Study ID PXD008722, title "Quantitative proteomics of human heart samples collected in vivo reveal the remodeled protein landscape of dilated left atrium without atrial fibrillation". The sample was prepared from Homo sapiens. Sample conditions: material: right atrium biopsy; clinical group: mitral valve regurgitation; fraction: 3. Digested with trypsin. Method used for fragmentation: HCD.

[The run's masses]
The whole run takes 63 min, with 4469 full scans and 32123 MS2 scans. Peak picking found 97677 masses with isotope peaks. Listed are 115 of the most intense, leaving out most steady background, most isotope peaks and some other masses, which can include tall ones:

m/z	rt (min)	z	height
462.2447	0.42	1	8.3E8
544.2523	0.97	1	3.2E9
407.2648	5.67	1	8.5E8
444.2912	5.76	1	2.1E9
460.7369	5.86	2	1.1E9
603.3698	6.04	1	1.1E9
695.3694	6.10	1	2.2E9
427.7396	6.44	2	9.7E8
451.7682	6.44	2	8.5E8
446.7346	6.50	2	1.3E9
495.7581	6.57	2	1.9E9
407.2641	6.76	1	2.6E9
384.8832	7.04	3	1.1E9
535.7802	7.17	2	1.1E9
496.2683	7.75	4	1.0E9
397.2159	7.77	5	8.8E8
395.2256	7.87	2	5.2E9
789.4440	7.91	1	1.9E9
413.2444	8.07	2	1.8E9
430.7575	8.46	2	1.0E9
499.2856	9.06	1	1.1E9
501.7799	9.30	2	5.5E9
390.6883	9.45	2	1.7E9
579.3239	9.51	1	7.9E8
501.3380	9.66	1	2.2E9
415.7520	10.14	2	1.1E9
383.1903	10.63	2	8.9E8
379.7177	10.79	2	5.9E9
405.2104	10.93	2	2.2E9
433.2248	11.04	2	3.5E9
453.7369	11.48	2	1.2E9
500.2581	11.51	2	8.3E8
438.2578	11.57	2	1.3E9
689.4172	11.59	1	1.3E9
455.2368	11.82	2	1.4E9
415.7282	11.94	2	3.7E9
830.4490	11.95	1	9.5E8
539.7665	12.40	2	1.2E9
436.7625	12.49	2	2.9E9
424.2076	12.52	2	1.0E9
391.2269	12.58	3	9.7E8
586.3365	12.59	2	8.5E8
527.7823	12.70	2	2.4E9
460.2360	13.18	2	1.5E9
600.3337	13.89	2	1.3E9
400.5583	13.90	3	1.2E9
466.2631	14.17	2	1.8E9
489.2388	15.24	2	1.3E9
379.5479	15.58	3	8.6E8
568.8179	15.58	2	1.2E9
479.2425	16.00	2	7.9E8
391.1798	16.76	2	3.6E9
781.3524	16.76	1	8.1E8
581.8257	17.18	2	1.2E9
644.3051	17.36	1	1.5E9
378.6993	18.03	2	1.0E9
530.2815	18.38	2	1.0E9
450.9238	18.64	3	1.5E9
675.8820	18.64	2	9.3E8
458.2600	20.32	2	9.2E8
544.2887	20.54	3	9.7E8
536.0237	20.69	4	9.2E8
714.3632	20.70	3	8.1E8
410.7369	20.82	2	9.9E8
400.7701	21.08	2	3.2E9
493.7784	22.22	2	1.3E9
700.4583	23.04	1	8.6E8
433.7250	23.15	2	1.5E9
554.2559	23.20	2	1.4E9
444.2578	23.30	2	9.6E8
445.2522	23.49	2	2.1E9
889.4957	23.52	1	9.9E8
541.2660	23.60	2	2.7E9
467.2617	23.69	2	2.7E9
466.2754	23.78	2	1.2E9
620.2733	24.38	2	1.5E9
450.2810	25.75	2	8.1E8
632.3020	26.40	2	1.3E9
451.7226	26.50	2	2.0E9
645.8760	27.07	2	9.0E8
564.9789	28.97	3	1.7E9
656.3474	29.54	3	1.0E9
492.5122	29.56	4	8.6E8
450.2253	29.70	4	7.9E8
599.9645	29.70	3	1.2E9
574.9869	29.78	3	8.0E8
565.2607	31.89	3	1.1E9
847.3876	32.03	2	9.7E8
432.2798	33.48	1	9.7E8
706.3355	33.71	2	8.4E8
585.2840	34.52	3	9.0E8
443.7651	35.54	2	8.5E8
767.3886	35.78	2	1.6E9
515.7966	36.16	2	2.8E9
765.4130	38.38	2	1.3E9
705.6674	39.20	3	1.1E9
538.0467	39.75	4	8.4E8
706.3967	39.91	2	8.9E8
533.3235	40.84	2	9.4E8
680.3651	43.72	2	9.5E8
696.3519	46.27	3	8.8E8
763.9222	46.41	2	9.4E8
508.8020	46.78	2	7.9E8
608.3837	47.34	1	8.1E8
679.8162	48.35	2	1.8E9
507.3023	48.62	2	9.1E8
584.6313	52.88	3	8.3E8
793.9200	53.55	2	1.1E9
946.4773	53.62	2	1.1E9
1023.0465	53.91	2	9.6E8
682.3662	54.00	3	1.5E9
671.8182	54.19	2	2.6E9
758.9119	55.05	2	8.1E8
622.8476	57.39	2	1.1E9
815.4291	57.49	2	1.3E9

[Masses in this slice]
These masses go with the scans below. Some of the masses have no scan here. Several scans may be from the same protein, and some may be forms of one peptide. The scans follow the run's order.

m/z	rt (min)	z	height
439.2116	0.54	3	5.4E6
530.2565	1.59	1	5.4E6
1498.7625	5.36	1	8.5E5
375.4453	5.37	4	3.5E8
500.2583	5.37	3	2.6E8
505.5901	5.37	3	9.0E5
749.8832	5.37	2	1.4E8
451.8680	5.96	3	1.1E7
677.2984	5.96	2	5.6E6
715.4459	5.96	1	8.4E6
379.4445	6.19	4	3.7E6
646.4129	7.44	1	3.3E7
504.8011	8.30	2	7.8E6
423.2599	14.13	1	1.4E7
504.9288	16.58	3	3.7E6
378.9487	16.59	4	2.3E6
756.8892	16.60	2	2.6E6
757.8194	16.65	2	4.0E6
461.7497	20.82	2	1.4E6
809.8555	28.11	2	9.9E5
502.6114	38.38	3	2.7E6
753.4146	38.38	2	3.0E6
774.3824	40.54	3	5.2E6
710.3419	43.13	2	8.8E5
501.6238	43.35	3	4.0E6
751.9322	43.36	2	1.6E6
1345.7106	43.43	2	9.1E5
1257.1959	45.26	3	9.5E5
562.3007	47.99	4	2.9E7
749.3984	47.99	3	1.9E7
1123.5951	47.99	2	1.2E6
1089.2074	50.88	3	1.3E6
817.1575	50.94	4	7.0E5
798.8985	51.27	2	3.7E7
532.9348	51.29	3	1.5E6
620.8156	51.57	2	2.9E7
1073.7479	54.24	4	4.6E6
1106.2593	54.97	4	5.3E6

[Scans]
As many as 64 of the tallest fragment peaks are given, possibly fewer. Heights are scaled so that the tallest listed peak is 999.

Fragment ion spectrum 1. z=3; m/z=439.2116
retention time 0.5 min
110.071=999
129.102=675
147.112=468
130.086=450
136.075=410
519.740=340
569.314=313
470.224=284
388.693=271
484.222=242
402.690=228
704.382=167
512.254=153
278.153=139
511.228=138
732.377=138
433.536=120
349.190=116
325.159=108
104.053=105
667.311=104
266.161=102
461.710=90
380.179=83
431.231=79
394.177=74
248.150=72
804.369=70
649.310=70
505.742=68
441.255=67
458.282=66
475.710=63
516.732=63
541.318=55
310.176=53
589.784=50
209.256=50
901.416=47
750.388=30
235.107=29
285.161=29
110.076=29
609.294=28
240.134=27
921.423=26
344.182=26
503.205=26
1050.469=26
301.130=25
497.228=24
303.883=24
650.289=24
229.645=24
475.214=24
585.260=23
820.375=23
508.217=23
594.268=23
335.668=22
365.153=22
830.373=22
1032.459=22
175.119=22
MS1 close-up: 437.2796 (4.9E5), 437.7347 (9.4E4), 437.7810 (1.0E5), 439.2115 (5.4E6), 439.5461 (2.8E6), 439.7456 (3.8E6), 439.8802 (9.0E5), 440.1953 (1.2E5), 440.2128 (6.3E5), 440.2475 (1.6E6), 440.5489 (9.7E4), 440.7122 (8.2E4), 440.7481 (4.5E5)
Fragment matches: 147.112 is y1 +K, 278.153 is y2 +M, 349.190 is y3 +A, 512.254 is y4 +Y, 649.310 is y5 +H, 325.159 is y5²⁺, 820.375 is y7 +GN, 921.423 is y8 +T, 1050.469 is y9 +E, 589.784 is y10²⁺ +K, 266.161 is b2 +HK, 667.311 is b6, 804.369 is b7 +H, 402.690 is b7²⁺, 484.222 is b8²⁺ +Y, 519.740 is b9²⁺ +A, 585.260 is b10²⁺ +M, 129.102 is y1-H2O, 130.086 is y1-NH3, 1032.459 is y9-H2O, 516.732 is y9-H2O²⁺, 248.150 is b2-H2O, 650.289 is b6-NH3, 394.177 is b7-NH3²⁺, 475.214 is b8-H2O²⁺, 475.710 is b8-NH3²⁺, 511.228 is b9-NH3²⁺, 433.536 is precursor-NH3³⁺, 235.107 is int. YA, 301.130 is int. HY, 503.205 is int. HYAM, 104.053 is imm. M, 110.071 is imm. H, 136.075 is imm. Y
ID: HKETGNHYAMK - 99%

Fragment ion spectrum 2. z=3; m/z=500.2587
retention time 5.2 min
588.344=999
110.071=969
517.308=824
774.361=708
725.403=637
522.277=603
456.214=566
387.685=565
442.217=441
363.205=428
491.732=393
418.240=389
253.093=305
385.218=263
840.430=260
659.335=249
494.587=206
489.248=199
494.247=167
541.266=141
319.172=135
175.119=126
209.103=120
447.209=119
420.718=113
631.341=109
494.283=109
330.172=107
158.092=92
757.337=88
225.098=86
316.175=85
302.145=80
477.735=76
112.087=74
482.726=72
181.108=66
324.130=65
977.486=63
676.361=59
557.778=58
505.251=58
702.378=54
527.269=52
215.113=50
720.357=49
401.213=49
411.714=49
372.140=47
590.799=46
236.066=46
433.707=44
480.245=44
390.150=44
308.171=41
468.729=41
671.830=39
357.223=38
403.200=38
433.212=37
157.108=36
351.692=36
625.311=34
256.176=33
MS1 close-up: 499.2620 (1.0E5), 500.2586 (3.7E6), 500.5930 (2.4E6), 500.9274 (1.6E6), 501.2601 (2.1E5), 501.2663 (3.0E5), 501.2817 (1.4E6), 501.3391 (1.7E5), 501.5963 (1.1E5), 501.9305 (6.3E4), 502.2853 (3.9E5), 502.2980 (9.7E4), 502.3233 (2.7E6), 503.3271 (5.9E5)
Fragment matches: 175.119 is y1 +R, 319.172 is y3 +SG, 418.240 is y4 +V, 517.308 is y5 +V, 588.344 is y6 +A, 725.403 is y7 +H, 363.205 is y7²⁺, 840.430 is y8 +D, 420.718 is y8²⁺, 977.486 is y9 +H, 489.248 is y9²⁺, 557.778 is y10²⁺ +H, 671.830 is y12²⁺ +VE, 256.176 is b2 +RV, 385.218 is b3 +E, 522.277 is b4 +H, 659.335 is b5 +H, 330.172 is b5²⁺, 774.361 is b6 +D, 387.685 is b6²⁺, 456.214 is b7²⁺ +H, 491.732 is b8²⁺ +A, 541.266 is b9²⁺ +V, 590.799 is b10²⁺ +V, 157.108 is y1-H2O, 158.092 is y1-NH3, 215.113 is y2-NH3, 302.145 is y3-NH3, 401.213 is y4-NH3, 411.714 is y8-H2O²⁺, 480.245 is y9-H2O²⁺, 505.251 is b4-NH3, 757.337 is b6-NH3, 447.209 is b7-H2O²⁺, 482.726 is b8-H2O²⁺, 625.311 is b11-H2O²⁺, 357.223 is a3, 494.283 is a4, 631.341 is a5, 181.108 is int. HA-CO, 209.103 is int. HA, 225.098 is int. HD-CO, 253.093 is int. HD, 308.171 is int. HAV, 324.130 is int. DHA, 390.150 is int. HHD, 110.071 is imm. H, 112.087 is imm. R-NH3
ID: RVEHHDHAVVSGR - 99%

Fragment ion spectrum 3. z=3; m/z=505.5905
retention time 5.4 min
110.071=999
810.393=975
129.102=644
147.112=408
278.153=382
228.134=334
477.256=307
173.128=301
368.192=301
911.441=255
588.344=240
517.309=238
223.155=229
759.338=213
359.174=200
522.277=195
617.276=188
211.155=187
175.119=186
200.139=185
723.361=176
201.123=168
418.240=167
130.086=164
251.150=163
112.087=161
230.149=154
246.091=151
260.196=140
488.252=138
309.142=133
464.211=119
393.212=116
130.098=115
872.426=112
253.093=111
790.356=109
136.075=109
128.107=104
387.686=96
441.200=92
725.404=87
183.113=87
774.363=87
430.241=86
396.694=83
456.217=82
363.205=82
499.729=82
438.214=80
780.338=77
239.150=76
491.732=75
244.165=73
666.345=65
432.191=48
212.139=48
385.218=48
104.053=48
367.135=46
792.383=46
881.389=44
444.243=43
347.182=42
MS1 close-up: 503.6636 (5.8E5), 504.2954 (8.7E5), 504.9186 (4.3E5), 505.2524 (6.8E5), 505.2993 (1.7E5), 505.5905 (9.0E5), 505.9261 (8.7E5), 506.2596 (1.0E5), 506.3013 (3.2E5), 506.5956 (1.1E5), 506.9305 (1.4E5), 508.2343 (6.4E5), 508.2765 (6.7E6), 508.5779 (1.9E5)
Against scan 2, the neutral mass is about 16.00 Da heavier. The peaks in common include that scan's b3, b4, y1, y4, y5, y6, y7 and y7²⁺. Moved by the same mass, divided by the ion's charge: that scan's b6 to 790.356, b7²⁺ to 464.211, b8²⁺ to 499.729.
Fragment matches: 175.119 is y1 +R, 418.240 is y4 +VSG, 517.309 is y5 +V, 588.344 is y6 +A, 725.404 is y7 +H, 363.205 is y7²⁺, 385.218 is b3 +RVE, 522.277 is b4 +H, 790.356 is b6 +H[+15.9949]D, 464.211 is b7²⁺ +H, 499.729 is b8²⁺ +A, 239.150 is b2-NH3, 368.192 is b3-NH3, 110.071 is imm. H, 112.087 is imm. R-NH3
ID: RVEHH[+15.9949]DHAVVSGR - 65% or RVEHHDH[+15.9949]AVVSGR - 5%

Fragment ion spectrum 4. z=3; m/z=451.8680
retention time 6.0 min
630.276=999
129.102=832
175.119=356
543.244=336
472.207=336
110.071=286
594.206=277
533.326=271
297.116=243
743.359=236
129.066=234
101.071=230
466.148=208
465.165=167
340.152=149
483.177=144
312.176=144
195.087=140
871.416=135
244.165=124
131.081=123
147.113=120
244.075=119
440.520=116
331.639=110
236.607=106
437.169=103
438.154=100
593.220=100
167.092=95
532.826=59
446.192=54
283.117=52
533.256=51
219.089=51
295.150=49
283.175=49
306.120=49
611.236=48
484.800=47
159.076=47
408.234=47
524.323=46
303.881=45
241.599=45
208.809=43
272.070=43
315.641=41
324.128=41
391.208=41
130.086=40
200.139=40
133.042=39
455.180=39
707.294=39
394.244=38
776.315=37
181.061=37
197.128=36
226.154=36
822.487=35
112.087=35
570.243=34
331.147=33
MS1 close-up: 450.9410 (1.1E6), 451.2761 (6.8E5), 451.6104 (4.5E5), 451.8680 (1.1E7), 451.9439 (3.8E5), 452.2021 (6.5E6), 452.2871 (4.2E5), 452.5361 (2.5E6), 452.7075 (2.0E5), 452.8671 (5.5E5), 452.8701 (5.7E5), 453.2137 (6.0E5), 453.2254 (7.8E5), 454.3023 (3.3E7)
Fragment matches: 175.119 is y1 +R, 312.176 is y2 +H, 472.207 is y3 +C[+57.0215], 236.607 is y3²⁺, 543.244 is y4 +A, 630.276 is y5 +S, 315.641 is y5²⁺, 743.359 is y6 +I, 871.416 is y7 +Q, 533.256 is y9²⁺ +GH, 483.177 is b4, 611.236 is b5 +Q, 306.120 is b5²⁺, 295.150 is y2-NH3, 455.180 is y3-NH3, 272.070 is b2-NH3, 465.165 is b4-H2O, 466.148 is b4-NH3, 593.220 is b5-H2O, 594.206 is b5-NH3, 297.116 is b5-H2O²⁺, 707.294 is b6-NH3, 101.071 is a1, 446.192 is precursor-NH3³⁺, 131.081 is int. SA-CO, 159.076 is int. SA, 167.092 is int. GH-CO, 195.087 is int. GH, 110.071 is imm. H, 112.087 is imm. R-NH3, 133.042 is imm. C(cam)
ID: QC[+57.0215]GHQISAC[+57.0215]HR - 99%

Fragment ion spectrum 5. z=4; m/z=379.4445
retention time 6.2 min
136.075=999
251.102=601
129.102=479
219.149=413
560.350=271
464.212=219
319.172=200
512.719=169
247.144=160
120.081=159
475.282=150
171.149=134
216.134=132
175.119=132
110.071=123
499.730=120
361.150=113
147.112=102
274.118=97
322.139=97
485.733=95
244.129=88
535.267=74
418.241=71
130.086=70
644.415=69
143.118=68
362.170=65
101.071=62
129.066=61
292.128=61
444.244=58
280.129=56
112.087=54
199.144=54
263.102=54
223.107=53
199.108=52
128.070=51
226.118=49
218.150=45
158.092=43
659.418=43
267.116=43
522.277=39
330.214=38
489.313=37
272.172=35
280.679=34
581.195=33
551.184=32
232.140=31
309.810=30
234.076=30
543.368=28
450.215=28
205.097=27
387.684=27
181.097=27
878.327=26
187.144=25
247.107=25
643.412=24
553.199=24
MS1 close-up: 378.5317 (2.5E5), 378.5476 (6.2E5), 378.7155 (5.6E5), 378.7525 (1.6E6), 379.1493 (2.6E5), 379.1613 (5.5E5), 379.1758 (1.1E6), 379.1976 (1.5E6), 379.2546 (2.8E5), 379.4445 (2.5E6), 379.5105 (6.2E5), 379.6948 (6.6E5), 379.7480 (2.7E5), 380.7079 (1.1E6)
Relative to scan 2, the neutral mass is about 15.99 Da heavier. Recurring here: that scan's b4, b6²⁺, y1, y3 and y4. Shifted by that mass, divided by the ion's charge: that scan's b7²⁺ to 464.212, b8²⁺ to 499.730.
Fragment matches: 175.119 is y1 +R, 232.140 is y2 +G, 319.172 is y3 +S, 418.241 is y4 +V, 522.277 is b4, 387.684 is b6²⁺ +HD, 464.212 is b7²⁺ +H[+15.9949], 309.810 is b7³⁺, 499.730 is b8²⁺ +A, 158.092 is y1-NH3, 120.081 is b2-NH3²⁺, 110.071 is imm. H, 112.087 is imm. R-NH3
ID: RVEHHDH[+15.9949]AVVSGR - 75% or RVEHH[+15.9949]DHAVVSGR - 15%

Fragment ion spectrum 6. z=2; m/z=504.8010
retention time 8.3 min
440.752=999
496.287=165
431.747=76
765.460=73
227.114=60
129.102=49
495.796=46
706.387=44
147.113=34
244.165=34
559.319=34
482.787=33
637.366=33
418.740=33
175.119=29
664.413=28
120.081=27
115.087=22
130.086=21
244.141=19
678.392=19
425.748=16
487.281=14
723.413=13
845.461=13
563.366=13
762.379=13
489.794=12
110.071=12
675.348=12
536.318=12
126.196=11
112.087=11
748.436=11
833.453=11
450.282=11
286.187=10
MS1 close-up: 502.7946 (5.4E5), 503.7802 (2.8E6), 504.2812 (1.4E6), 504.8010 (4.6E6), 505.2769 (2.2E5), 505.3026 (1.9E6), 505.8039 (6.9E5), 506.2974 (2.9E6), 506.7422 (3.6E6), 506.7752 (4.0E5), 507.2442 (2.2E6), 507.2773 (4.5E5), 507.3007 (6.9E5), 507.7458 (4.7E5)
Fragment matches: 147.113 is y1 +K, 450.282 is y3 +FR, 563.366 is y4 +L, 664.413 is y5 +T, 765.460 is y6 +T, 244.141 is b2 +SR, 559.319 is b5 +TTL, 706.387 is b6 +F, 431.747 is b7²⁺ +R, 129.102 is y1-H2O, 130.086 is y1-NH3, 286.187 is y2-NH3, 748.436 is y6-NH3, 227.114 is b2-NH3, 845.461 is b7-NH3, 678.392 is a6, 495.796 is precursor-H2O²⁺, 496.287 is precursor-NH3²⁺, 112.087 is imm. R-NH3, 120.081 is imm. F
ID: SRTTLFRK - 99%

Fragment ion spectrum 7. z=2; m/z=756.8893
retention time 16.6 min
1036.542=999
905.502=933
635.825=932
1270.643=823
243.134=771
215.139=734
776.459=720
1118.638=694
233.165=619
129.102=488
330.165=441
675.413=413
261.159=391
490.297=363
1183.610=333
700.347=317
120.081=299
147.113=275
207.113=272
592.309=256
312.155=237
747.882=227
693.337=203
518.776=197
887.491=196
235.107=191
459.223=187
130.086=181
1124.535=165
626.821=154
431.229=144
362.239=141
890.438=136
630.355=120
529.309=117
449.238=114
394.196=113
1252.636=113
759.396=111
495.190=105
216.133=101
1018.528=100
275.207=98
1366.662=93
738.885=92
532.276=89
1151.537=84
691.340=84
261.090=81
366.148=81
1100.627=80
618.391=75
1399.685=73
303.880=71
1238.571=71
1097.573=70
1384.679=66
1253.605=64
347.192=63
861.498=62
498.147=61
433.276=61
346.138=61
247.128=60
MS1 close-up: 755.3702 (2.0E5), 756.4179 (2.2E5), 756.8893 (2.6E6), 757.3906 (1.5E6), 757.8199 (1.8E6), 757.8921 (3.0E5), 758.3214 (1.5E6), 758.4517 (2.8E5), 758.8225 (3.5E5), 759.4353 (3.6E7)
Fragment matches: 147.113 is y1 +K, 275.207 is y2 +K, 362.239 is y3 +S, 433.276 is y4 +A, 490.297 is y5 +G, 618.391 is y6 +K, 675.413 is y7 +G, 776.459 is y8 +T, 905.502 is y9 +E, 1036.542 is y10 +M, 518.776 is y10²⁺, 1183.610 is y11 +F, 592.309 is y11²⁺, 1270.643 is y12 +S, 635.825 is y12²⁺, 1399.685 is y13 +E, 700.347 is y13²⁺, 243.134 is b2 +LE, 330.165 is b3 +S, 1151.537 is b11, 1238.571 is b12 +S, 1366.662 is b13 +K, 129.102 is y1-H2O, 130.086 is y1-NH3, 887.491 is y9-H2O, 1018.528 is y10-H2O, 1252.636 is y12-H2O, 1253.605 is y12-NH3, 626.821 is y12-H2O²⁺, 691.340 is y13-H2O²⁺, 312.155 is b3-H2O, 459.223 is b4-H2O, 215.139 is a2, 747.882 is precursor-H2O²⁺, 207.113 is int. SF-CO, 216.133 is int. SK, 235.107 is int. SF, 261.090 is int. ME, 366.148 is int. SFM, 495.190 is int. ESFM, 120.081 is imm. F
ID: LESFMETGKGASKK - 99%

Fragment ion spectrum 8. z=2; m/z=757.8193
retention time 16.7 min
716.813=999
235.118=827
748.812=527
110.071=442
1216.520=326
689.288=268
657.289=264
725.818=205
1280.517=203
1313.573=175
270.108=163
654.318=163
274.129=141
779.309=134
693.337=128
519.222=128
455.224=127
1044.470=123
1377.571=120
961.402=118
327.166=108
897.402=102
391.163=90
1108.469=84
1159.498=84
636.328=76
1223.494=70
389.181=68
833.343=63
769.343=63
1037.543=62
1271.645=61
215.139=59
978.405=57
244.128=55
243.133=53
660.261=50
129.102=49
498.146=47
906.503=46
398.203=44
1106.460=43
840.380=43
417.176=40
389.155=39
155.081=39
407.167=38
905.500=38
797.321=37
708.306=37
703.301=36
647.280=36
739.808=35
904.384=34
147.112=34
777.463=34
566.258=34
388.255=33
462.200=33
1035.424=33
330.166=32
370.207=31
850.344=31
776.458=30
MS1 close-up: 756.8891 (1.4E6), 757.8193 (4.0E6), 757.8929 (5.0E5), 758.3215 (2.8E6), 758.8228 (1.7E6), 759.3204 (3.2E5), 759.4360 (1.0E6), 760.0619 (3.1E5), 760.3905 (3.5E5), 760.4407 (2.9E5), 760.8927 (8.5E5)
Fragment matches: none made
ID: unassigned

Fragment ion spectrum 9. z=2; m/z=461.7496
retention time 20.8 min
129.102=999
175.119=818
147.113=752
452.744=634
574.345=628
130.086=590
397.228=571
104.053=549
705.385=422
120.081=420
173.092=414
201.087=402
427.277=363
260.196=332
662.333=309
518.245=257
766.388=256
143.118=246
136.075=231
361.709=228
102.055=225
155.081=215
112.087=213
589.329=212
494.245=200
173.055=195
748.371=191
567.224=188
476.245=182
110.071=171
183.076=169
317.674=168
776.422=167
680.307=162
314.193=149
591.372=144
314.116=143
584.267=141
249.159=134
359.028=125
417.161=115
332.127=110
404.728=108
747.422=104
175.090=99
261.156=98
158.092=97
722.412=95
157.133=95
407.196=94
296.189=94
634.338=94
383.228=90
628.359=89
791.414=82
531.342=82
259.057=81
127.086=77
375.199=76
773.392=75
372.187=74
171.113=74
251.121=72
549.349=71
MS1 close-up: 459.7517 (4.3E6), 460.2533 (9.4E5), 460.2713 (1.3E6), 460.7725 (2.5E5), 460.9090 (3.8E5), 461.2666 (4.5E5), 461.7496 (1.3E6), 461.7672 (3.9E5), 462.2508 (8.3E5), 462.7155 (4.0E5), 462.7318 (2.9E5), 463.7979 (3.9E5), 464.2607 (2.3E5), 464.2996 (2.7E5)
Fragment matches: 175.119 is y1 +R, 591.372 is y4 +FLR, 296.189 is y4²⁺, 722.412 is y5 +M, 361.709 is y5²⁺, 397.228 is y6²⁺ +A, 201.087 is b2 +EA, 332.127 is b3 +M, 158.092 is y1-NH3, 314.193 is y2-NH3, 427.277 is y3-NH3, 574.345 is y4-NH3, 705.385 is y5-NH3, 776.422 is y6-NH3, 183.076 is b2-H2O, 314.116 is b3-H2O, 102.055 is a1, 173.092 is a2, 452.744 is precursor-H2O²⁺, 104.053 is imm. M, 112.087 is imm. R-NH3, 120.081 is imm. F
ID: EAMFLRR - 95%

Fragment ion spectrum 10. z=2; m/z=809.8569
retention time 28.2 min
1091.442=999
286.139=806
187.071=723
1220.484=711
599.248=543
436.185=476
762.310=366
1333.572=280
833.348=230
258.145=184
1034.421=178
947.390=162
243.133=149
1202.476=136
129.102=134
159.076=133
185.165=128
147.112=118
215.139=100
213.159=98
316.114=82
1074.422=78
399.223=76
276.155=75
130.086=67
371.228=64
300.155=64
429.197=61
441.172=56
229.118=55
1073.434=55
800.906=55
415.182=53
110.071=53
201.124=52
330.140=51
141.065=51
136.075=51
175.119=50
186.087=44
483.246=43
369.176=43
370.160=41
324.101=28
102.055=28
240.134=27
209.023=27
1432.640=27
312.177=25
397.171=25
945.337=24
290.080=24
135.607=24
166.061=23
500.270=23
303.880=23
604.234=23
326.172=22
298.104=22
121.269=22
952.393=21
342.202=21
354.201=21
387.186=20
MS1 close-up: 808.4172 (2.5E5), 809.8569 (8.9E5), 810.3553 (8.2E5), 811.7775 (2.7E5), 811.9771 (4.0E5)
Fragment matches: 147.112 is y1 +K, 276.155 is y2 +E, 436.185 is y3 +C[+57.0215], 599.248 is y4 +Y, 762.310 is y5 +Y, 833.348 is y6 +A, 947.390 is y7 +N, 1034.421 is y8 +S, 1091.442 is y9 +G, 1220.484 is y10 +E, 1333.572 is y11 +L, 1432.640 is y12 +V, 187.071 is b2 +GE, 286.139 is b3 +V, 399.223 is b4 +L, 129.102 is y1-H2O, 130.086 is y1-NH3, 1073.434 is y9-H2O, 1074.422 is y9-NH3, 1202.476 is y10-H2O, 159.076 is a2, 258.145 is a3, 371.228 is a4, 185.165 is int. VL-CO, 186.087 is int. NA, 201.124 is int. EV-CO, 213.159 is int. VL, 215.139 is int. LE-CO, 229.118 is int. EV, 243.133 is int. LE, 290.080 is int. C[+57.0215]E, 300.155 is int. LEG, 324.101 is int. YC[+57.0215], 330.140 is int. GSNA, 342.202 is int. EVL, 387.186 is int. LEGS, 102.055 is imm. E, 136.075 is imm. Y
ID: GEVLEGSNAYYC[+57.0215]EK - 99%

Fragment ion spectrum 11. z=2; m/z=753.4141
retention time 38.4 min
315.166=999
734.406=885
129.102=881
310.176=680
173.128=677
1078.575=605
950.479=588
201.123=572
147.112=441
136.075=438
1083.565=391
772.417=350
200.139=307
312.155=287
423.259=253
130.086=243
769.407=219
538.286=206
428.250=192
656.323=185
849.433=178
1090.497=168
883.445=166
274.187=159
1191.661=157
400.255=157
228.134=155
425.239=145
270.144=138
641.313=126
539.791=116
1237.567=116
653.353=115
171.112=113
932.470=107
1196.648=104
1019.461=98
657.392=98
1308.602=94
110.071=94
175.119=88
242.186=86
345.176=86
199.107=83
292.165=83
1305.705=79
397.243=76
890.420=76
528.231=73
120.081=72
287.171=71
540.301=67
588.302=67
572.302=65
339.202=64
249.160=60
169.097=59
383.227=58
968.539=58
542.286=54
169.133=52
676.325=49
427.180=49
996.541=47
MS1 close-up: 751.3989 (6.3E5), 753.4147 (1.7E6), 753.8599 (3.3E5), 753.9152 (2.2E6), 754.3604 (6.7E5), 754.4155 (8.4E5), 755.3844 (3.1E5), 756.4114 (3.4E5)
Fragment matches: 147.112 is y1 +K, 310.176 is y2 +Y, 423.259 is y3 +I, 538.286 is y4 +D, 734.406 is y6 +PV, 849.433 is y7 +D, 950.479 is y8 +T, 1078.575 is y9 +K, 539.791 is y9²⁺, 1191.661 is y10 +I, 1305.705 is y11 +N, 653.353 is y11²⁺, 201.123 is b2 +SL, 315.166 is b3 +N, 428.250 is b4 +I, 657.392 is b6 +KT, 772.417 is b7 +D, 968.539 is b9 +PV, 1083.565 is b10 +D, 542.286 is b10²⁺, 1196.648 is b11 +I, 129.102 is y1-H2O, 130.086 is y1-NH3, 292.165 is y2-H2O, 932.470 is y8-H2O, 173.128 is a2, 287.171 is a3, 400.255 is a4, 200.139 is int. LN-CO, 228.134 is int. LN, 242.186 is int. IK, 312.155 is int. DPV, 345.176 is int. KTD, 425.239 is int. PVDI, 427.180 is int. DPVD, 588.302 is int. PVDIY, 136.075 is imm. Y
ID: SLNIKTDPVDIYK - 99%

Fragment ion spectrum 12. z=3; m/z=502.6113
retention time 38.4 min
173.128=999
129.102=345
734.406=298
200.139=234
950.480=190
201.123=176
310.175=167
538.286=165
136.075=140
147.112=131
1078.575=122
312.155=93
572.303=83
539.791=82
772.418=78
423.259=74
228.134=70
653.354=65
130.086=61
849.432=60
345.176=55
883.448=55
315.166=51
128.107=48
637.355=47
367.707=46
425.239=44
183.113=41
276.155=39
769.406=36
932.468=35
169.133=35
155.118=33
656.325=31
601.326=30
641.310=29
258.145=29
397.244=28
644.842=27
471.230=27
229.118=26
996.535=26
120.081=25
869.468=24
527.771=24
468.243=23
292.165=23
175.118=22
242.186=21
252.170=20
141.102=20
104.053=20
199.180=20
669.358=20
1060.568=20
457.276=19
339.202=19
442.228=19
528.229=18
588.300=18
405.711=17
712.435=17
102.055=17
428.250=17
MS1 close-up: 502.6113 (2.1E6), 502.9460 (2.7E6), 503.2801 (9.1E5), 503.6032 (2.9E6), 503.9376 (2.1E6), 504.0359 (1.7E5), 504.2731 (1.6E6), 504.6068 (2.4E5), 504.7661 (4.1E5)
Same neutral mass as scan 11, at another charge and at about the same time. Shared peaks include that scan's y3, y4, y6, y7, y8, y9, y9²⁺ and y11²⁺.
Fragment matches: 147.112 is y1 +K, 310.175 is y2 +Y, 423.259 is y3 +I, 538.286 is y4 +D, 637.355 is y5 +V, 734.406 is y6 +P, 367.707 is y6²⁺, 849.432 is y7 +D, 950.480 is y8 +T, 1078.575 is y9 +K, 539.791 is y9²⁺, 653.354 is y11²⁺ +NI, 201.123 is b2 +SL, 315.166 is b3 +N, 428.250 is b4 +I, 772.418 is b7 +KTD, 869.468 is b8 +P, 129.102 is y1-H2O, 130.086 is y1-NH3, 292.165 is y2-H2O, 932.468 is y8-H2O, 1060.568 is y9-H2O, 644.842 is y11-NH3²⁺, 183.113 is b2-H2O, 173.128 is a2, 200.139 is int. LN-CO, 228.134 is int. LN, 229.118 is int. DI, 242.186 is int. IK, 312.155 is int. DPV, 345.176 is int. KTD, 425.239 is int. PVDI, 442.228 is int. KTDP, 457.276 is int. NIKT, 588.300 is int. PVDIY, 136.075 is imm. Y
ID: SLNIKTDPVDIYK - 99%

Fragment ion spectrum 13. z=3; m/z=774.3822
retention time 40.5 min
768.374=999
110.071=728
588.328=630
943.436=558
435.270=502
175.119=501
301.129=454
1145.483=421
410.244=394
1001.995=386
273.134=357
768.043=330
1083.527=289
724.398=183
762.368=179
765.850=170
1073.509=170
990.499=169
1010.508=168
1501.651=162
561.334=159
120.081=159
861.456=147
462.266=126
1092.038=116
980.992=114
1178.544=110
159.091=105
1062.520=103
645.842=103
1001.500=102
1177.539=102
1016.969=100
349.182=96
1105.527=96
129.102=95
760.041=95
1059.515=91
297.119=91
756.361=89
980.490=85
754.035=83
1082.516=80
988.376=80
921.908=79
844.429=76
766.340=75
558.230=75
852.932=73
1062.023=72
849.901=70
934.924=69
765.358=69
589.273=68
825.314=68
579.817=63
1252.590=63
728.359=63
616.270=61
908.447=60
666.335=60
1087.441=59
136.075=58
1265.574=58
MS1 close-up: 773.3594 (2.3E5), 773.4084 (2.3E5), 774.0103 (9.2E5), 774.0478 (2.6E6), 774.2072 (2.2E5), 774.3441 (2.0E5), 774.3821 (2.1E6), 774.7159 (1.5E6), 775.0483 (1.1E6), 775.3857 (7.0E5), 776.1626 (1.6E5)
Fragment matches: 175.119 is y1 +R, 435.270 is y3 +FI, 410.244 is y6²⁺ +RLD, 588.328 is y9²⁺ +QID, 645.842 is y10²⁺ +D, 852.932 is y13²⁺ +ERE, 1010.508 is y16²⁺ +SVE, 1092.038 is y17²⁺ +Y, 728.359 is y17³⁺, 301.129 is b2 +HY, 616.270 is b5 +SVE, 1145.483 is b9, 1501.651 is b12 +QID, 943.436 is b15²⁺ +RLD, 1016.969 is b16²⁺ +F, 1073.509 is b17²⁺ +I, 579.817 is y9-NH3²⁺, 844.429 is y13-NH3²⁺, 908.447 is y14-H2O²⁺, 1001.500 is y16-H2O²⁺, 1001.995 is y16-NH3²⁺, 1083.527 is y17-NH3²⁺, 934.924 is b15-NH3²⁺, 273.134 is a2, 768.043 is precursor-H2O³⁺, 768.374 is precursor-NH3³⁺, 110.071 is imm. H, 120.081 is imm. F, 136.075 is imm. Y
ID: HYSVEEREDQIDRLDFIR at M+1 - 99%

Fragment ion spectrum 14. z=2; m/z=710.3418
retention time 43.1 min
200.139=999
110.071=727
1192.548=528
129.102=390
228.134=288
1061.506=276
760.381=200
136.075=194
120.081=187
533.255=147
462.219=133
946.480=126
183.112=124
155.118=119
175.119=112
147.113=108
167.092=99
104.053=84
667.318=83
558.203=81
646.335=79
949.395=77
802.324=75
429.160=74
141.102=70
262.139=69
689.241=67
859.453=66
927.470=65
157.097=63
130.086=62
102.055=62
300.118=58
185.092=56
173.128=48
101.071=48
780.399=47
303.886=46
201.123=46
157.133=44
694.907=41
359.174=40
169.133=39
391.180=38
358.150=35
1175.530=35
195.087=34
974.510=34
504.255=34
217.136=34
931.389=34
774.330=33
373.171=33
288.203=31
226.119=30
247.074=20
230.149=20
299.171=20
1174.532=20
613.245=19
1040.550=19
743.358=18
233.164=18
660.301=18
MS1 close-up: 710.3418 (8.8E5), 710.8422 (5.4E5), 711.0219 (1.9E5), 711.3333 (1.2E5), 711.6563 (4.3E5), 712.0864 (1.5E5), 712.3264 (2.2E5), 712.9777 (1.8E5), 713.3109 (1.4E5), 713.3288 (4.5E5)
Fragment matches: 147.113 is y1 +K, 262.139 is y2 +D, 391.180 is y3 +E, 462.219 is y4 +A, 533.255 is y5 +A, 646.335 is y6 +L, 760.381 is y7 +N, 859.453 is y8 +V, 946.480 is y9 +S, 1061.506 is y10 +D, 1192.548 is y11 +M, 228.134 is b2 +NI, 359.174 is b3 +M, 660.301 is b6 +DSV, 129.102 is y1-H2O, 130.086 is y1-NH3, 373.171 is y3-H2O, 743.358 is y7-NH3, 1174.532 is y11-H2O, 1175.530 is y11-NH3, 200.139 is a2, 247.074 is int. MD, 299.171 is int. NLA, 102.055 is imm. E, 104.053 is imm. M
ID: NIMDSVNLAAEDK - 99%

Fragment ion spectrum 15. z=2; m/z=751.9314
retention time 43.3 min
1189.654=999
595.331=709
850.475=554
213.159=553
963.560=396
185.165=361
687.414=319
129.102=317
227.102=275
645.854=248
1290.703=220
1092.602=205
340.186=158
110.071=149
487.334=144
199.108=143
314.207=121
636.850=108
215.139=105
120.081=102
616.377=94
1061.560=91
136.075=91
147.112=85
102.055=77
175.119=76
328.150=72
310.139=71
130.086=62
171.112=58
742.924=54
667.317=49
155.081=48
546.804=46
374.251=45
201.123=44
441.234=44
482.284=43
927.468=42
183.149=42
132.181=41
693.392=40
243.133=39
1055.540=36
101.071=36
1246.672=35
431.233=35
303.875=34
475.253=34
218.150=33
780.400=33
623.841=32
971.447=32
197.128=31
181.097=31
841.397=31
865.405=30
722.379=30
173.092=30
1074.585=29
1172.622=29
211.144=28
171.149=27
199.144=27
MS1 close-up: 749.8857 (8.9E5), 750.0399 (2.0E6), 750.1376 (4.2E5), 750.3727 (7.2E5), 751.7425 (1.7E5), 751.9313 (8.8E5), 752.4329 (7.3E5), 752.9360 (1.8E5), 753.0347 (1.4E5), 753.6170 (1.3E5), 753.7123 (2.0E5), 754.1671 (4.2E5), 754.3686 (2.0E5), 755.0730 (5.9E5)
Fragment matches: 147.112 is y1 +K, 218.150 is y2 +A, 374.251 is y3 +R, 487.334 is y4 +L, 616.377 is y5 +E, 687.414 is y6 +A, 850.475 is y7 +Y, 963.560 is y8 +L, 482.284 is y8²⁺, 1092.602 is y9 +E, 546.804 is y9²⁺, 1189.654 is y10 +P, 595.331 is y10²⁺, 1290.703 is y11 +T, 645.854 is y11²⁺, 213.159 is b2 +VL, 314.207 is b3 +T, 129.102 is y1-H2O, 130.086 is y1-NH3, 201.123 is y2-NH3, 1074.585 is y9-H2O, 1172.622 is y10-NH3, 636.850 is y11-H2O²⁺, 693.392 is y12-H2O²⁺, 185.165 is a2, 742.924 is precursor-H2O²⁺, 171.112 is int. TP-CO, 181.097 is int. TP-H2O, 197.128 is int. LT-H2O, 199.108 is int. TP, 215.139 is int. LT, 227.102 is int. PE, 243.133 is int. EL, 310.139 is int. TPE-H2O, 328.150 is int. TPE, 340.186 is int. PEL, 441.234 is int. LTPE, 102.055 is imm. E, 136.075 is imm. Y
ID: VLTPELYAELRAK - 99%

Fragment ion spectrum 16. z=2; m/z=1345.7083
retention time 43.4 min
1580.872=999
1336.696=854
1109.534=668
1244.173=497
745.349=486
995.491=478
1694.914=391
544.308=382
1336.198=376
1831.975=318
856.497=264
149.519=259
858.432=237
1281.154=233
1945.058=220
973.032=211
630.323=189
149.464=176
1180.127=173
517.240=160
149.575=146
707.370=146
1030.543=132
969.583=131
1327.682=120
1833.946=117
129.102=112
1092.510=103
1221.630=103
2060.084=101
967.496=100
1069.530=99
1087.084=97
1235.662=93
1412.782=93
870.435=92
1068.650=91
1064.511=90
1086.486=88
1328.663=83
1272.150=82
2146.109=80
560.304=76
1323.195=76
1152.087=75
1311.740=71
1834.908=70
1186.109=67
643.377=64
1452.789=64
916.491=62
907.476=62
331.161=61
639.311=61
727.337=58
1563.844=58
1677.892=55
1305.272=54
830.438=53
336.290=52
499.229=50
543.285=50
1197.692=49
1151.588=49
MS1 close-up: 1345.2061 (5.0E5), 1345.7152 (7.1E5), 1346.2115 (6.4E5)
Fragment matches: 544.308 is y5, 643.377 is y6 +V, 856.497 is y8 +GR, 969.583 is y9 +I, 1068.650 is y10 +V, 1197.692 is y11 +E, 1311.740 is y12 +N, 1412.782 is y13 +T, 1580.872 is y15 +PA, 1694.914 is y16 +N, 1831.975 is y17 +H, 916.491 is y17²⁺, 1945.058 is y18 +I, 973.032 is y18²⁺, 2060.084 is y19 +D, 1030.543 is y19²⁺, 1087.084 is y20²⁺ +I, 1180.127 is y21²⁺ +W, 1244.173 is y22²⁺ +K, 331.161 is b3 +SDK, 517.240 is b4 +W, 630.323 is b5 +I, 745.349 is b6 +D, 858.432 is b7 +I, 995.491 is b8 +H, 1109.534 is b9 +N, 2146.109 is b19, 1186.109 is b21²⁺ +PQ, 1221.630 is b22²⁺ +A, 1272.150 is b23²⁺ +T, 129.102 is y1-H2O, 1563.844 is y15-NH3, 1677.892 is y16-NH3, 907.476 is y17-H2O²⁺, 1235.662 is y22-NH3²⁺, 499.229 is b4-H2O, 727.337 is b6-H2O, 1092.510 is b9-NH3, 830.438 is a7, 967.496 is a8, 1336.198 is precursor-H2O²⁺, 1336.696 is precursor-NH3²⁺
ID: SDKWIDIHNPATNEVIGRVPQATK at M+1 - 99%

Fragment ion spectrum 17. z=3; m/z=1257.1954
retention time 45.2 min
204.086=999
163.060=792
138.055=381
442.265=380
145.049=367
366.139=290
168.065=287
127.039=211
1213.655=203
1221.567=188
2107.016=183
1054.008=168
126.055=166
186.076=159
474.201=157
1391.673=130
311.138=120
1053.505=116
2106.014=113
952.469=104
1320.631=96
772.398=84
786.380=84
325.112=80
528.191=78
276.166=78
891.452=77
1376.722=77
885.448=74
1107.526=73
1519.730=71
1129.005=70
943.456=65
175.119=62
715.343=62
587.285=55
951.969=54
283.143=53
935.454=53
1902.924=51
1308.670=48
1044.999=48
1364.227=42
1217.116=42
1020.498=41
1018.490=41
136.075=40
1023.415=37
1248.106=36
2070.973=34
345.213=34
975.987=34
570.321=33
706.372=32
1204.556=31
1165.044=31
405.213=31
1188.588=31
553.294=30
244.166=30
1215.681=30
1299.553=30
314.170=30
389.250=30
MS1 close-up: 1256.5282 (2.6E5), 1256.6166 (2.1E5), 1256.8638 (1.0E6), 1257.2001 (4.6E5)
Fragment matches: 175.119 is y1 +R, 276.166 is y2 +T, 389.250 is y3 +L, 1018.490 is y9, 1188.588 is y11 +AV, 311.138 is b2 +YF, 474.201 is b3 +Y, 587.285 is b4 +L, 715.343 is b5 +Q, 786.380 is b6 +A, 885.448 is b7 +V, 706.372 is y13-H2O²⁺, 283.143 is a2, 138.055 is ox HexNAc fragment, 168.065 is ox HexNAc-2H2O, 186.076 is ox HexNAc-H2O, 204.086 is ox HexNAc, 366.139 is ox HexHexNAc, 528.191 is ox Hex2HexNAc, 951.969 is Y0²⁺, 1053.505 is Y1²⁺, 1902.924 is Y0, 2106.014 is Y1, 405.213 is int. YLQ, 136.075 is imm. Y, 952.469 is Y0²⁺ iso1, 1054.008 is Y1²⁺ iso1, 2107.016 is Y1 iso1
ID: YFYLQAVNSEGQN[+1864.6342]LTR at M+2 - 90%

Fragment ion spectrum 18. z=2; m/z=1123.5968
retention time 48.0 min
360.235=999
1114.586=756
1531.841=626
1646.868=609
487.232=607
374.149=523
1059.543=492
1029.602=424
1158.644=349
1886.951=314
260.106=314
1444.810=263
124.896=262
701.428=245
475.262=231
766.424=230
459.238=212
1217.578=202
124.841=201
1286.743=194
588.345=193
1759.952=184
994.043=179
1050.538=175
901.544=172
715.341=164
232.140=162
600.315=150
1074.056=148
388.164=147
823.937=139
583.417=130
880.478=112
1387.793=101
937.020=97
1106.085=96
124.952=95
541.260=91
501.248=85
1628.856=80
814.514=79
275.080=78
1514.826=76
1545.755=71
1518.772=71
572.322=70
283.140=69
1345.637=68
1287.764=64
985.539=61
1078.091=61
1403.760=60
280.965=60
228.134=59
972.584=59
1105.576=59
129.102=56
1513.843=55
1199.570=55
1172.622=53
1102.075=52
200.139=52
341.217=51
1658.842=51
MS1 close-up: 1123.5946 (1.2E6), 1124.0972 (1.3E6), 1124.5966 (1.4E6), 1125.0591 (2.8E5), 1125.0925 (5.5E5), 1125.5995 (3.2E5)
Fragment matches: 360.235 is y3 +GRK, 475.262 is y4 +D, 588.345 is y5 +L, 701.428 is y6 +L, 814.514 is y7 +I, 901.544 is y8 +S, 972.584 is y9 +A, 1029.602 is y10 +G, 1158.644 is y11 +E, 1286.743 is y12 +K, 1387.793 is y13 +T, 1444.810 is y14 +G, 1531.841 is y15 +S, 766.424 is y15²⁺, 1646.868 is y16 +D, 823.937 is y16²⁺, 1759.952 is y17 +I, 880.478 is y17²⁺, 937.020 is y18²⁺ +L, 994.043 is y19²⁺ +N, 1074.056 is y20²⁺ +C[+57.0215], 260.106 is b2 +VC[+57.0215], 374.149 is b3 +N, 487.232 is b4 +L, 600.315 is b5 +I, 715.341 is b6 +D, 1217.578 is b11, 1345.637 is b13 +GA, 1545.755 is b15 +SI, 1658.842 is b16 +L, 1886.951 is b18 +LD, 1050.538 is b20²⁺ +GR, 129.102 is y1-H2O, 1513.843 is y15-H2O, 1514.826 is y15-NH3, 1628.856 is y16-H2O, 1199.570 is b11-H2O, 459.238 is a4, 572.322 is a5, 1114.586 is precursor-H2O²⁺, 200.139 is int. NL-CO, 228.134 is int. NL, 275.080 is int. C[+57.0215]N, 341.217 is int. NLI, 388.164 is int. C[+57.0215]NL, 501.248 is int. C[+57.0215]NLI
ID: VC[+57.0215]NLIDSGTKEGASILLDGRK - 99%

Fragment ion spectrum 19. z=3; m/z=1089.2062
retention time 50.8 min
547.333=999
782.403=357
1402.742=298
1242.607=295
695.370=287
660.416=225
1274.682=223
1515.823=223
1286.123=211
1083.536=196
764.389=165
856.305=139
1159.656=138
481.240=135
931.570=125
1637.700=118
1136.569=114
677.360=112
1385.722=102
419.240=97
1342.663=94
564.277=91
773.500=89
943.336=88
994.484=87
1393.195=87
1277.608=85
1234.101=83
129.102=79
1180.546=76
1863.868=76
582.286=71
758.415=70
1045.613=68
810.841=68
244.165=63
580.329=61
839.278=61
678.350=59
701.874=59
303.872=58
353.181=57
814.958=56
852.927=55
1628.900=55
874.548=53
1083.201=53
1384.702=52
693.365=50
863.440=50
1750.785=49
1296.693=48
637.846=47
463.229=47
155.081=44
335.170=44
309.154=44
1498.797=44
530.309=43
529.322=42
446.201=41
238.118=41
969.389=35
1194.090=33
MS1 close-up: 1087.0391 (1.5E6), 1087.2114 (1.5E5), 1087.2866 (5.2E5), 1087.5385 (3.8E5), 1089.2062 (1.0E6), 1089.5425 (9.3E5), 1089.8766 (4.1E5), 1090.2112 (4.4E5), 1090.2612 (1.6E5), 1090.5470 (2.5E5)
Fragment matches: 547.333 is y4, 660.416 is y5 +I, 773.500 is y6 +I, 874.548 is y7 +T, 931.570 is y8 +G, 1045.613 is y9 +N, 1159.656 is y10 +N, 580.329 is y10²⁺, 1274.682 is y11 +D, 637.846 is y11²⁺, 1402.742 is y12 +Q, 701.874 is y12²⁺, 1515.823 is y13 +I, 758.415 is y13²⁺, 1628.900 is y14 +I, 814.958 is y14²⁺, 1136.569 is y20²⁺, 1194.090 is y21²⁺ +N[+0.9840], 1242.607 is y22²⁺ +P, 1286.123 is y23²⁺ +S, 1342.663 is y24²⁺ +L, 1393.195 is y25²⁺ +T, 155.081 is b2 +PG, 353.181 is b4 +PT, 481.240 is b5 +Q, 582.286 is b6 +T, 695.370 is b7 +L, 782.403 is b8 +S, 994.484 is b10 +PN[+0.9840], 1180.546 is b12 +GE, 1637.700 is b16, 1750.785 is b17 +I, 1863.868 is b18 +I, 129.102 is y1-H2O, 529.322 is y4-H2O, 530.309 is y4-NH3, 1385.722 is y12-NH3, 693.365 is y12-NH3²⁺, 1498.797 is y13-NH3, 1234.101 is y22-NH3²⁺, 1277.608 is y23-NH3²⁺, 335.170 is b4-H2O, 463.229 is b5-H2O, 564.277 is b6-H2O, 677.360 is b7-H2O, 678.350 is b7-NH3, 764.389 is b8-H2O, 1083.201 is precursor-H2O³⁺, 1083.536 is precursor-NH3³⁺
ID: PGPTQTLSPN[+0.9840]GENNNDIIQDNNGTIIPFRK - 98%

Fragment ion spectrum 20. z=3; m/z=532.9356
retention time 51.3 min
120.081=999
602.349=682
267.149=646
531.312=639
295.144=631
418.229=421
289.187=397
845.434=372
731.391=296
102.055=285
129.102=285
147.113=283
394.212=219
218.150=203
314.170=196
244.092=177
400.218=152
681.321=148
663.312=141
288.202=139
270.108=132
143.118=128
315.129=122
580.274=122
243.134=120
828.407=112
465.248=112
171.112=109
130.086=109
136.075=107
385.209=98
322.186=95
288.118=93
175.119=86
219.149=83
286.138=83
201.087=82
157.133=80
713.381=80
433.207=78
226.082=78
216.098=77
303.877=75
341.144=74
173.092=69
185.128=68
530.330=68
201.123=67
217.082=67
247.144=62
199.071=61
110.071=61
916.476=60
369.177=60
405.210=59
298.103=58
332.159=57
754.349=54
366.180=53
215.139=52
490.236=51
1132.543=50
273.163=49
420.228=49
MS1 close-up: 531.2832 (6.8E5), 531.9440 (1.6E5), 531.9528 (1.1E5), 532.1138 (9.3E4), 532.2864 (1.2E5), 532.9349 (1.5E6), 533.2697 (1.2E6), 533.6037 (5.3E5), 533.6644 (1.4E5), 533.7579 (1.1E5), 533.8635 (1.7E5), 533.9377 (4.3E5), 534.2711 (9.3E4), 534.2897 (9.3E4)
Fragment matches: 147.113 is y1 +K, 218.150 is y2 +A, 289.187 is y3 +A, 418.229 is y4 +E, 531.312 is y5 +L, 602.349 is y6 +A, 731.391 is y7 +E, 845.434 is y8 +N, 916.476 is y9 +A, 1132.543 is y11 +DT, 295.144 is b2 +FF, 394.212 is b3 +V, 465.248 is b4 +A, 580.274 is b5 +D, 681.321 is b6 +T, 129.102 is y1-H2O, 130.086 is y1-NH3, 201.123 is y2-NH3, 400.218 is y4-H2O, 713.381 is y7-H2O, 828.407 is y8-NH3, 663.312 is b6-H2O, 267.149 is a2, 143.118 is int. VA-CO, 157.133 is int. AL-CO, 171.112 is int. VA, 173.092 is int. TA, 185.128 is int. AL, 199.071 is int. DT-H2O, 201.087 is int. EA, 215.139 is int. LE-CO, 216.098 is int. NE-CO, 217.082 is int. DT, 219.149 is int. FV-CO, 226.082 is int. NE-H2O, 243.134 is int. LE, 244.092 is int. NE, 247.144 is int. FV, 270.108 is int. ADT-H2O, 286.138 is int. VAD, 288.118 is int. ADT, 314.170 is int. EAL, 315.129 is int. ANE, 385.209 is int. ALEA, 433.207 is int. FVAD, 102.055 is imm. E, 120.081 is imm. F
ID: FFVADTANEALEAAK - 99%

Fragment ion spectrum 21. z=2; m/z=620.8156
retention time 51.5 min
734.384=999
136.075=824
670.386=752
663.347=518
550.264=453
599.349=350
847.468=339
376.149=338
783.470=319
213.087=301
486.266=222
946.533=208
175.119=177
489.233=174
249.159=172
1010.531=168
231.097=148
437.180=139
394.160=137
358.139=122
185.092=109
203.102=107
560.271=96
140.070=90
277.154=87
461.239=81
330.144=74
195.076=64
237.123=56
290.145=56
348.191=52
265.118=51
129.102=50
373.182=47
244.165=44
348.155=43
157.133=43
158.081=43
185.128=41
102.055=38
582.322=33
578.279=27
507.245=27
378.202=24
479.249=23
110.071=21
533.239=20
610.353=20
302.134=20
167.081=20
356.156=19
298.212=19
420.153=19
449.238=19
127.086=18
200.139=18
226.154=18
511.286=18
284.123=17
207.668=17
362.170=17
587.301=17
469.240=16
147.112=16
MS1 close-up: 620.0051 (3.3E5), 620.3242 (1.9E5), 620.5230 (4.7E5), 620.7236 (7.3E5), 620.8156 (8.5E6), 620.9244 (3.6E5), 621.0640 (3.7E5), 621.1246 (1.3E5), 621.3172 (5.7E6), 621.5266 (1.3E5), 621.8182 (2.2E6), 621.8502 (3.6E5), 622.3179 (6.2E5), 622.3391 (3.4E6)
Fragment matches: 175.119 is y1 +R, 290.145 is y2 +D, 437.180 is y3 +M[+15.9949], 550.264 is y4 +L, 663.347 is y5 +I, 734.384 is y6 +A, 847.468 is y7 +L, 1010.531 is y8 +Y, 231.097 is b2 +ET, 394.160 is b3 +Y, 507.245 is b4 +L, 578.279 is b5 +A, 373.182 is y3-CH4SO, 420.153 is y3-NH3, 486.266 is y4-CH4SO, 533.239 is y4-NH3, 599.349 is y5-CH4SO, 670.386 is y6-CH4SO, 783.470 is y7-CH4SO, 946.533 is y8-CH4SO, 213.087 is b2-H2O, 376.149 is b3-H2O, 489.233 is b4-H2O, 560.271 is b5-H2O, 102.055 is a1, 203.102 is a2, 479.249 is a4, 157.133 is int. LA-CO, 185.128 is int. LA, 237.123 is int. TY-CO, 249.159 is int. YL-CO, 265.118 is int. TY, 277.154 is int. YL, 298.212 is int. LAI, 348.191 is int. YLA, 378.202 is int. TYL, 449.238 is int. TYLA, 136.075 is imm. Y
ID: ETYLAILM[+15.9949]DR - 99%

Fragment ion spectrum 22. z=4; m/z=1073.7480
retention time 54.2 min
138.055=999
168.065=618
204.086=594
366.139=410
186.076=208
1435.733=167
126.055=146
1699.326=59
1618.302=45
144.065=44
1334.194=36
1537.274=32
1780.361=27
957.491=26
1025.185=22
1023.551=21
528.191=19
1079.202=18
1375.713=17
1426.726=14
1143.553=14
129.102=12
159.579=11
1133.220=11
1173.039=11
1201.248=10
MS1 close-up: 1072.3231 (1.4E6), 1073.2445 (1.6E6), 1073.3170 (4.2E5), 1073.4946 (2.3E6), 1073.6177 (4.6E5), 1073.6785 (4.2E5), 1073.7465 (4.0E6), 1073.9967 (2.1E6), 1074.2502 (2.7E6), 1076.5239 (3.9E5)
Fragment matches: none made
ID: no reliable match

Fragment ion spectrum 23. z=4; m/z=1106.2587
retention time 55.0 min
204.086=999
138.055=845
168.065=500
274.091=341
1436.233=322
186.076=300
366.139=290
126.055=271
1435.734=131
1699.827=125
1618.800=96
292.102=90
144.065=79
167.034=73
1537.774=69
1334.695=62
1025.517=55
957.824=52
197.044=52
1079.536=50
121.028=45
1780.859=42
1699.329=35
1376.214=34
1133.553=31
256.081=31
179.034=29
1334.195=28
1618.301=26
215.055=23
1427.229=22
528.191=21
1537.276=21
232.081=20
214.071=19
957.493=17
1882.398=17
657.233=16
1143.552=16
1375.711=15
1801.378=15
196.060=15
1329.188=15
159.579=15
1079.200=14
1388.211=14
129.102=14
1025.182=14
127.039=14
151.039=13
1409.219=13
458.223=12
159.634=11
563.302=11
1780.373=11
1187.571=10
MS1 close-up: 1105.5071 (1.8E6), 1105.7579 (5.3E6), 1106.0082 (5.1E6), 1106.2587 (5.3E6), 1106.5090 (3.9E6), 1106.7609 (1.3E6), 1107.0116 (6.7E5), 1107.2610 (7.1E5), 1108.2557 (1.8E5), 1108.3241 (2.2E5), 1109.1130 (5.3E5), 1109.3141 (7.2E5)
Fragment matches: none made
ID: no confident match

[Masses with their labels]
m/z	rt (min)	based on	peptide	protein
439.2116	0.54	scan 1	HKETGNHYAMK	PRKACA
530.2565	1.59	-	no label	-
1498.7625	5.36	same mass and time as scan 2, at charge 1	RVEHHDHAVVSGR	AIFM1
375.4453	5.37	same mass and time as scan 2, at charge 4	RVEHHDHAVVSGR	AIFM1
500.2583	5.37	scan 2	RVEHHDHAVVSGR	AIFM1
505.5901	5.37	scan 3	RVEHH[+15.9949]DHAVVSGR (uncertain)	AIFM1, if the peptide is right
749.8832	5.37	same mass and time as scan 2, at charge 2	RVEHHDHAVVSGR	AIFM1
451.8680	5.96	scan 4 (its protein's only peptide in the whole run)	QC[+57.0215]GHQISAC[+57.0215]HR	KLKB1 (rests on one peptide)
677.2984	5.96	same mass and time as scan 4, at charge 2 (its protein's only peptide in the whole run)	QC[+57.0215]GHQISAC[+57.0215]HR	KLKB1 (rests on one peptide)
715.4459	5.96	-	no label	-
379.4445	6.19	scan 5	RVEHHDH[+15.9949]AVVSGR (site uncertain)	AIFM1
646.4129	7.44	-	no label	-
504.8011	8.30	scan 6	SRTTLFRK	AIFM1
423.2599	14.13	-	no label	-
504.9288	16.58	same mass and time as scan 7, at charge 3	LESFMETGKGASKK	PRKRA
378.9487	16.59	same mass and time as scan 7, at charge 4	LESFMETGKGASKK	PRKRA
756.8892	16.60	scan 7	LESFMETGKGASKK	PRKRA
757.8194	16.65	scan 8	no label	-
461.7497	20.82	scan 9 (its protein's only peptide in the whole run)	EAMFLRR	RBM42 (rests on one peptide)
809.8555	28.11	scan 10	GEVLEGSNAYYC[+57.0215]EK	USP24
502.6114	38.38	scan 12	SLNIKTDPVDIYK	IQGAP1
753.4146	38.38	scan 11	SLNIKTDPVDIYK	IQGAP1
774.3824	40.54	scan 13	HYSVEEREDQIDRLDFIR at M+1	MFN1
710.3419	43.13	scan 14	NIMDSVNLAAEDK	MFN1
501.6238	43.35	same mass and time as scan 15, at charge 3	VLTPELYAELRAK	CKB
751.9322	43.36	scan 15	VLTPELYAELRAK	CKB
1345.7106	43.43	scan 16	SDKWIDIHNPATNEVIGRVPQATK at M+1	ALDH6A1
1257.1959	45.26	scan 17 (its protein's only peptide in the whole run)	YFYLQAVNSEGQN[+1864.6342]LTR at M+2	POGLUT3 (rests on one peptide)
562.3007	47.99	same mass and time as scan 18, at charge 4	VC[+57.0215]NLIDSGTKEGASILLDGRK	ALDH6A1
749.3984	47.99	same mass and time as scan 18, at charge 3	VC[+57.0215]NLIDSGTKEGASILLDGRK	ALDH6A1
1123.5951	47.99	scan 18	VC[+57.0215]NLIDSGTKEGASILLDGRK	ALDH6A1
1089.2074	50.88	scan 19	PGPTQTLSPN[+0.9840]GENNNDIIQDNNGTIIPFRK	MAPRE2
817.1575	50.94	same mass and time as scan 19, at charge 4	PGPTQTLSPN[+0.9840]GENNNDIIQDNNGTIIPFRK	MAPRE2
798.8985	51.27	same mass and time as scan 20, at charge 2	FFVADTANEALEAAK	SUCLG2
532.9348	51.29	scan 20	FFVADTANEALEAAK	SUCLG2
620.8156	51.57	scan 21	ETYLAILM[+15.9949]DR	SUCLG2
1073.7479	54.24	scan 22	no label	-
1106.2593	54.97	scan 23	no label	-

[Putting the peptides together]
- Scans 2, 5 and 6: 2 peptides of Apoptosis-inducing factor 1, mitochondrial (AIFM1, O95831). These scans cover residues 279-286 and 451-463 of its 613 residues. Scan 3 may belong here too.
- Scans 13 and 14: 2 peptides of Mitofusin-1 (MFN1, Q8IWA4). These scans cover residues 353-365 and 367-384 of its 741 residues.
- Scans 16 and 18: 2 peptides of Methylmalonate-semialdehyde/malonate-semialdehyde dehydrogenase [acylating], mitochondrial (ALDH6A1, Q02252). These scans cover residues 53-76 and 367-387 of its 535 residues.
- Scans 20 and 21: 2 peptides of Succinate--CoA ligase [GDP-forming] subunit beta, mitochondrial (SUCLG2, Q96I99). These scans cover residues 59-73 and 151-160 of its 432 residues.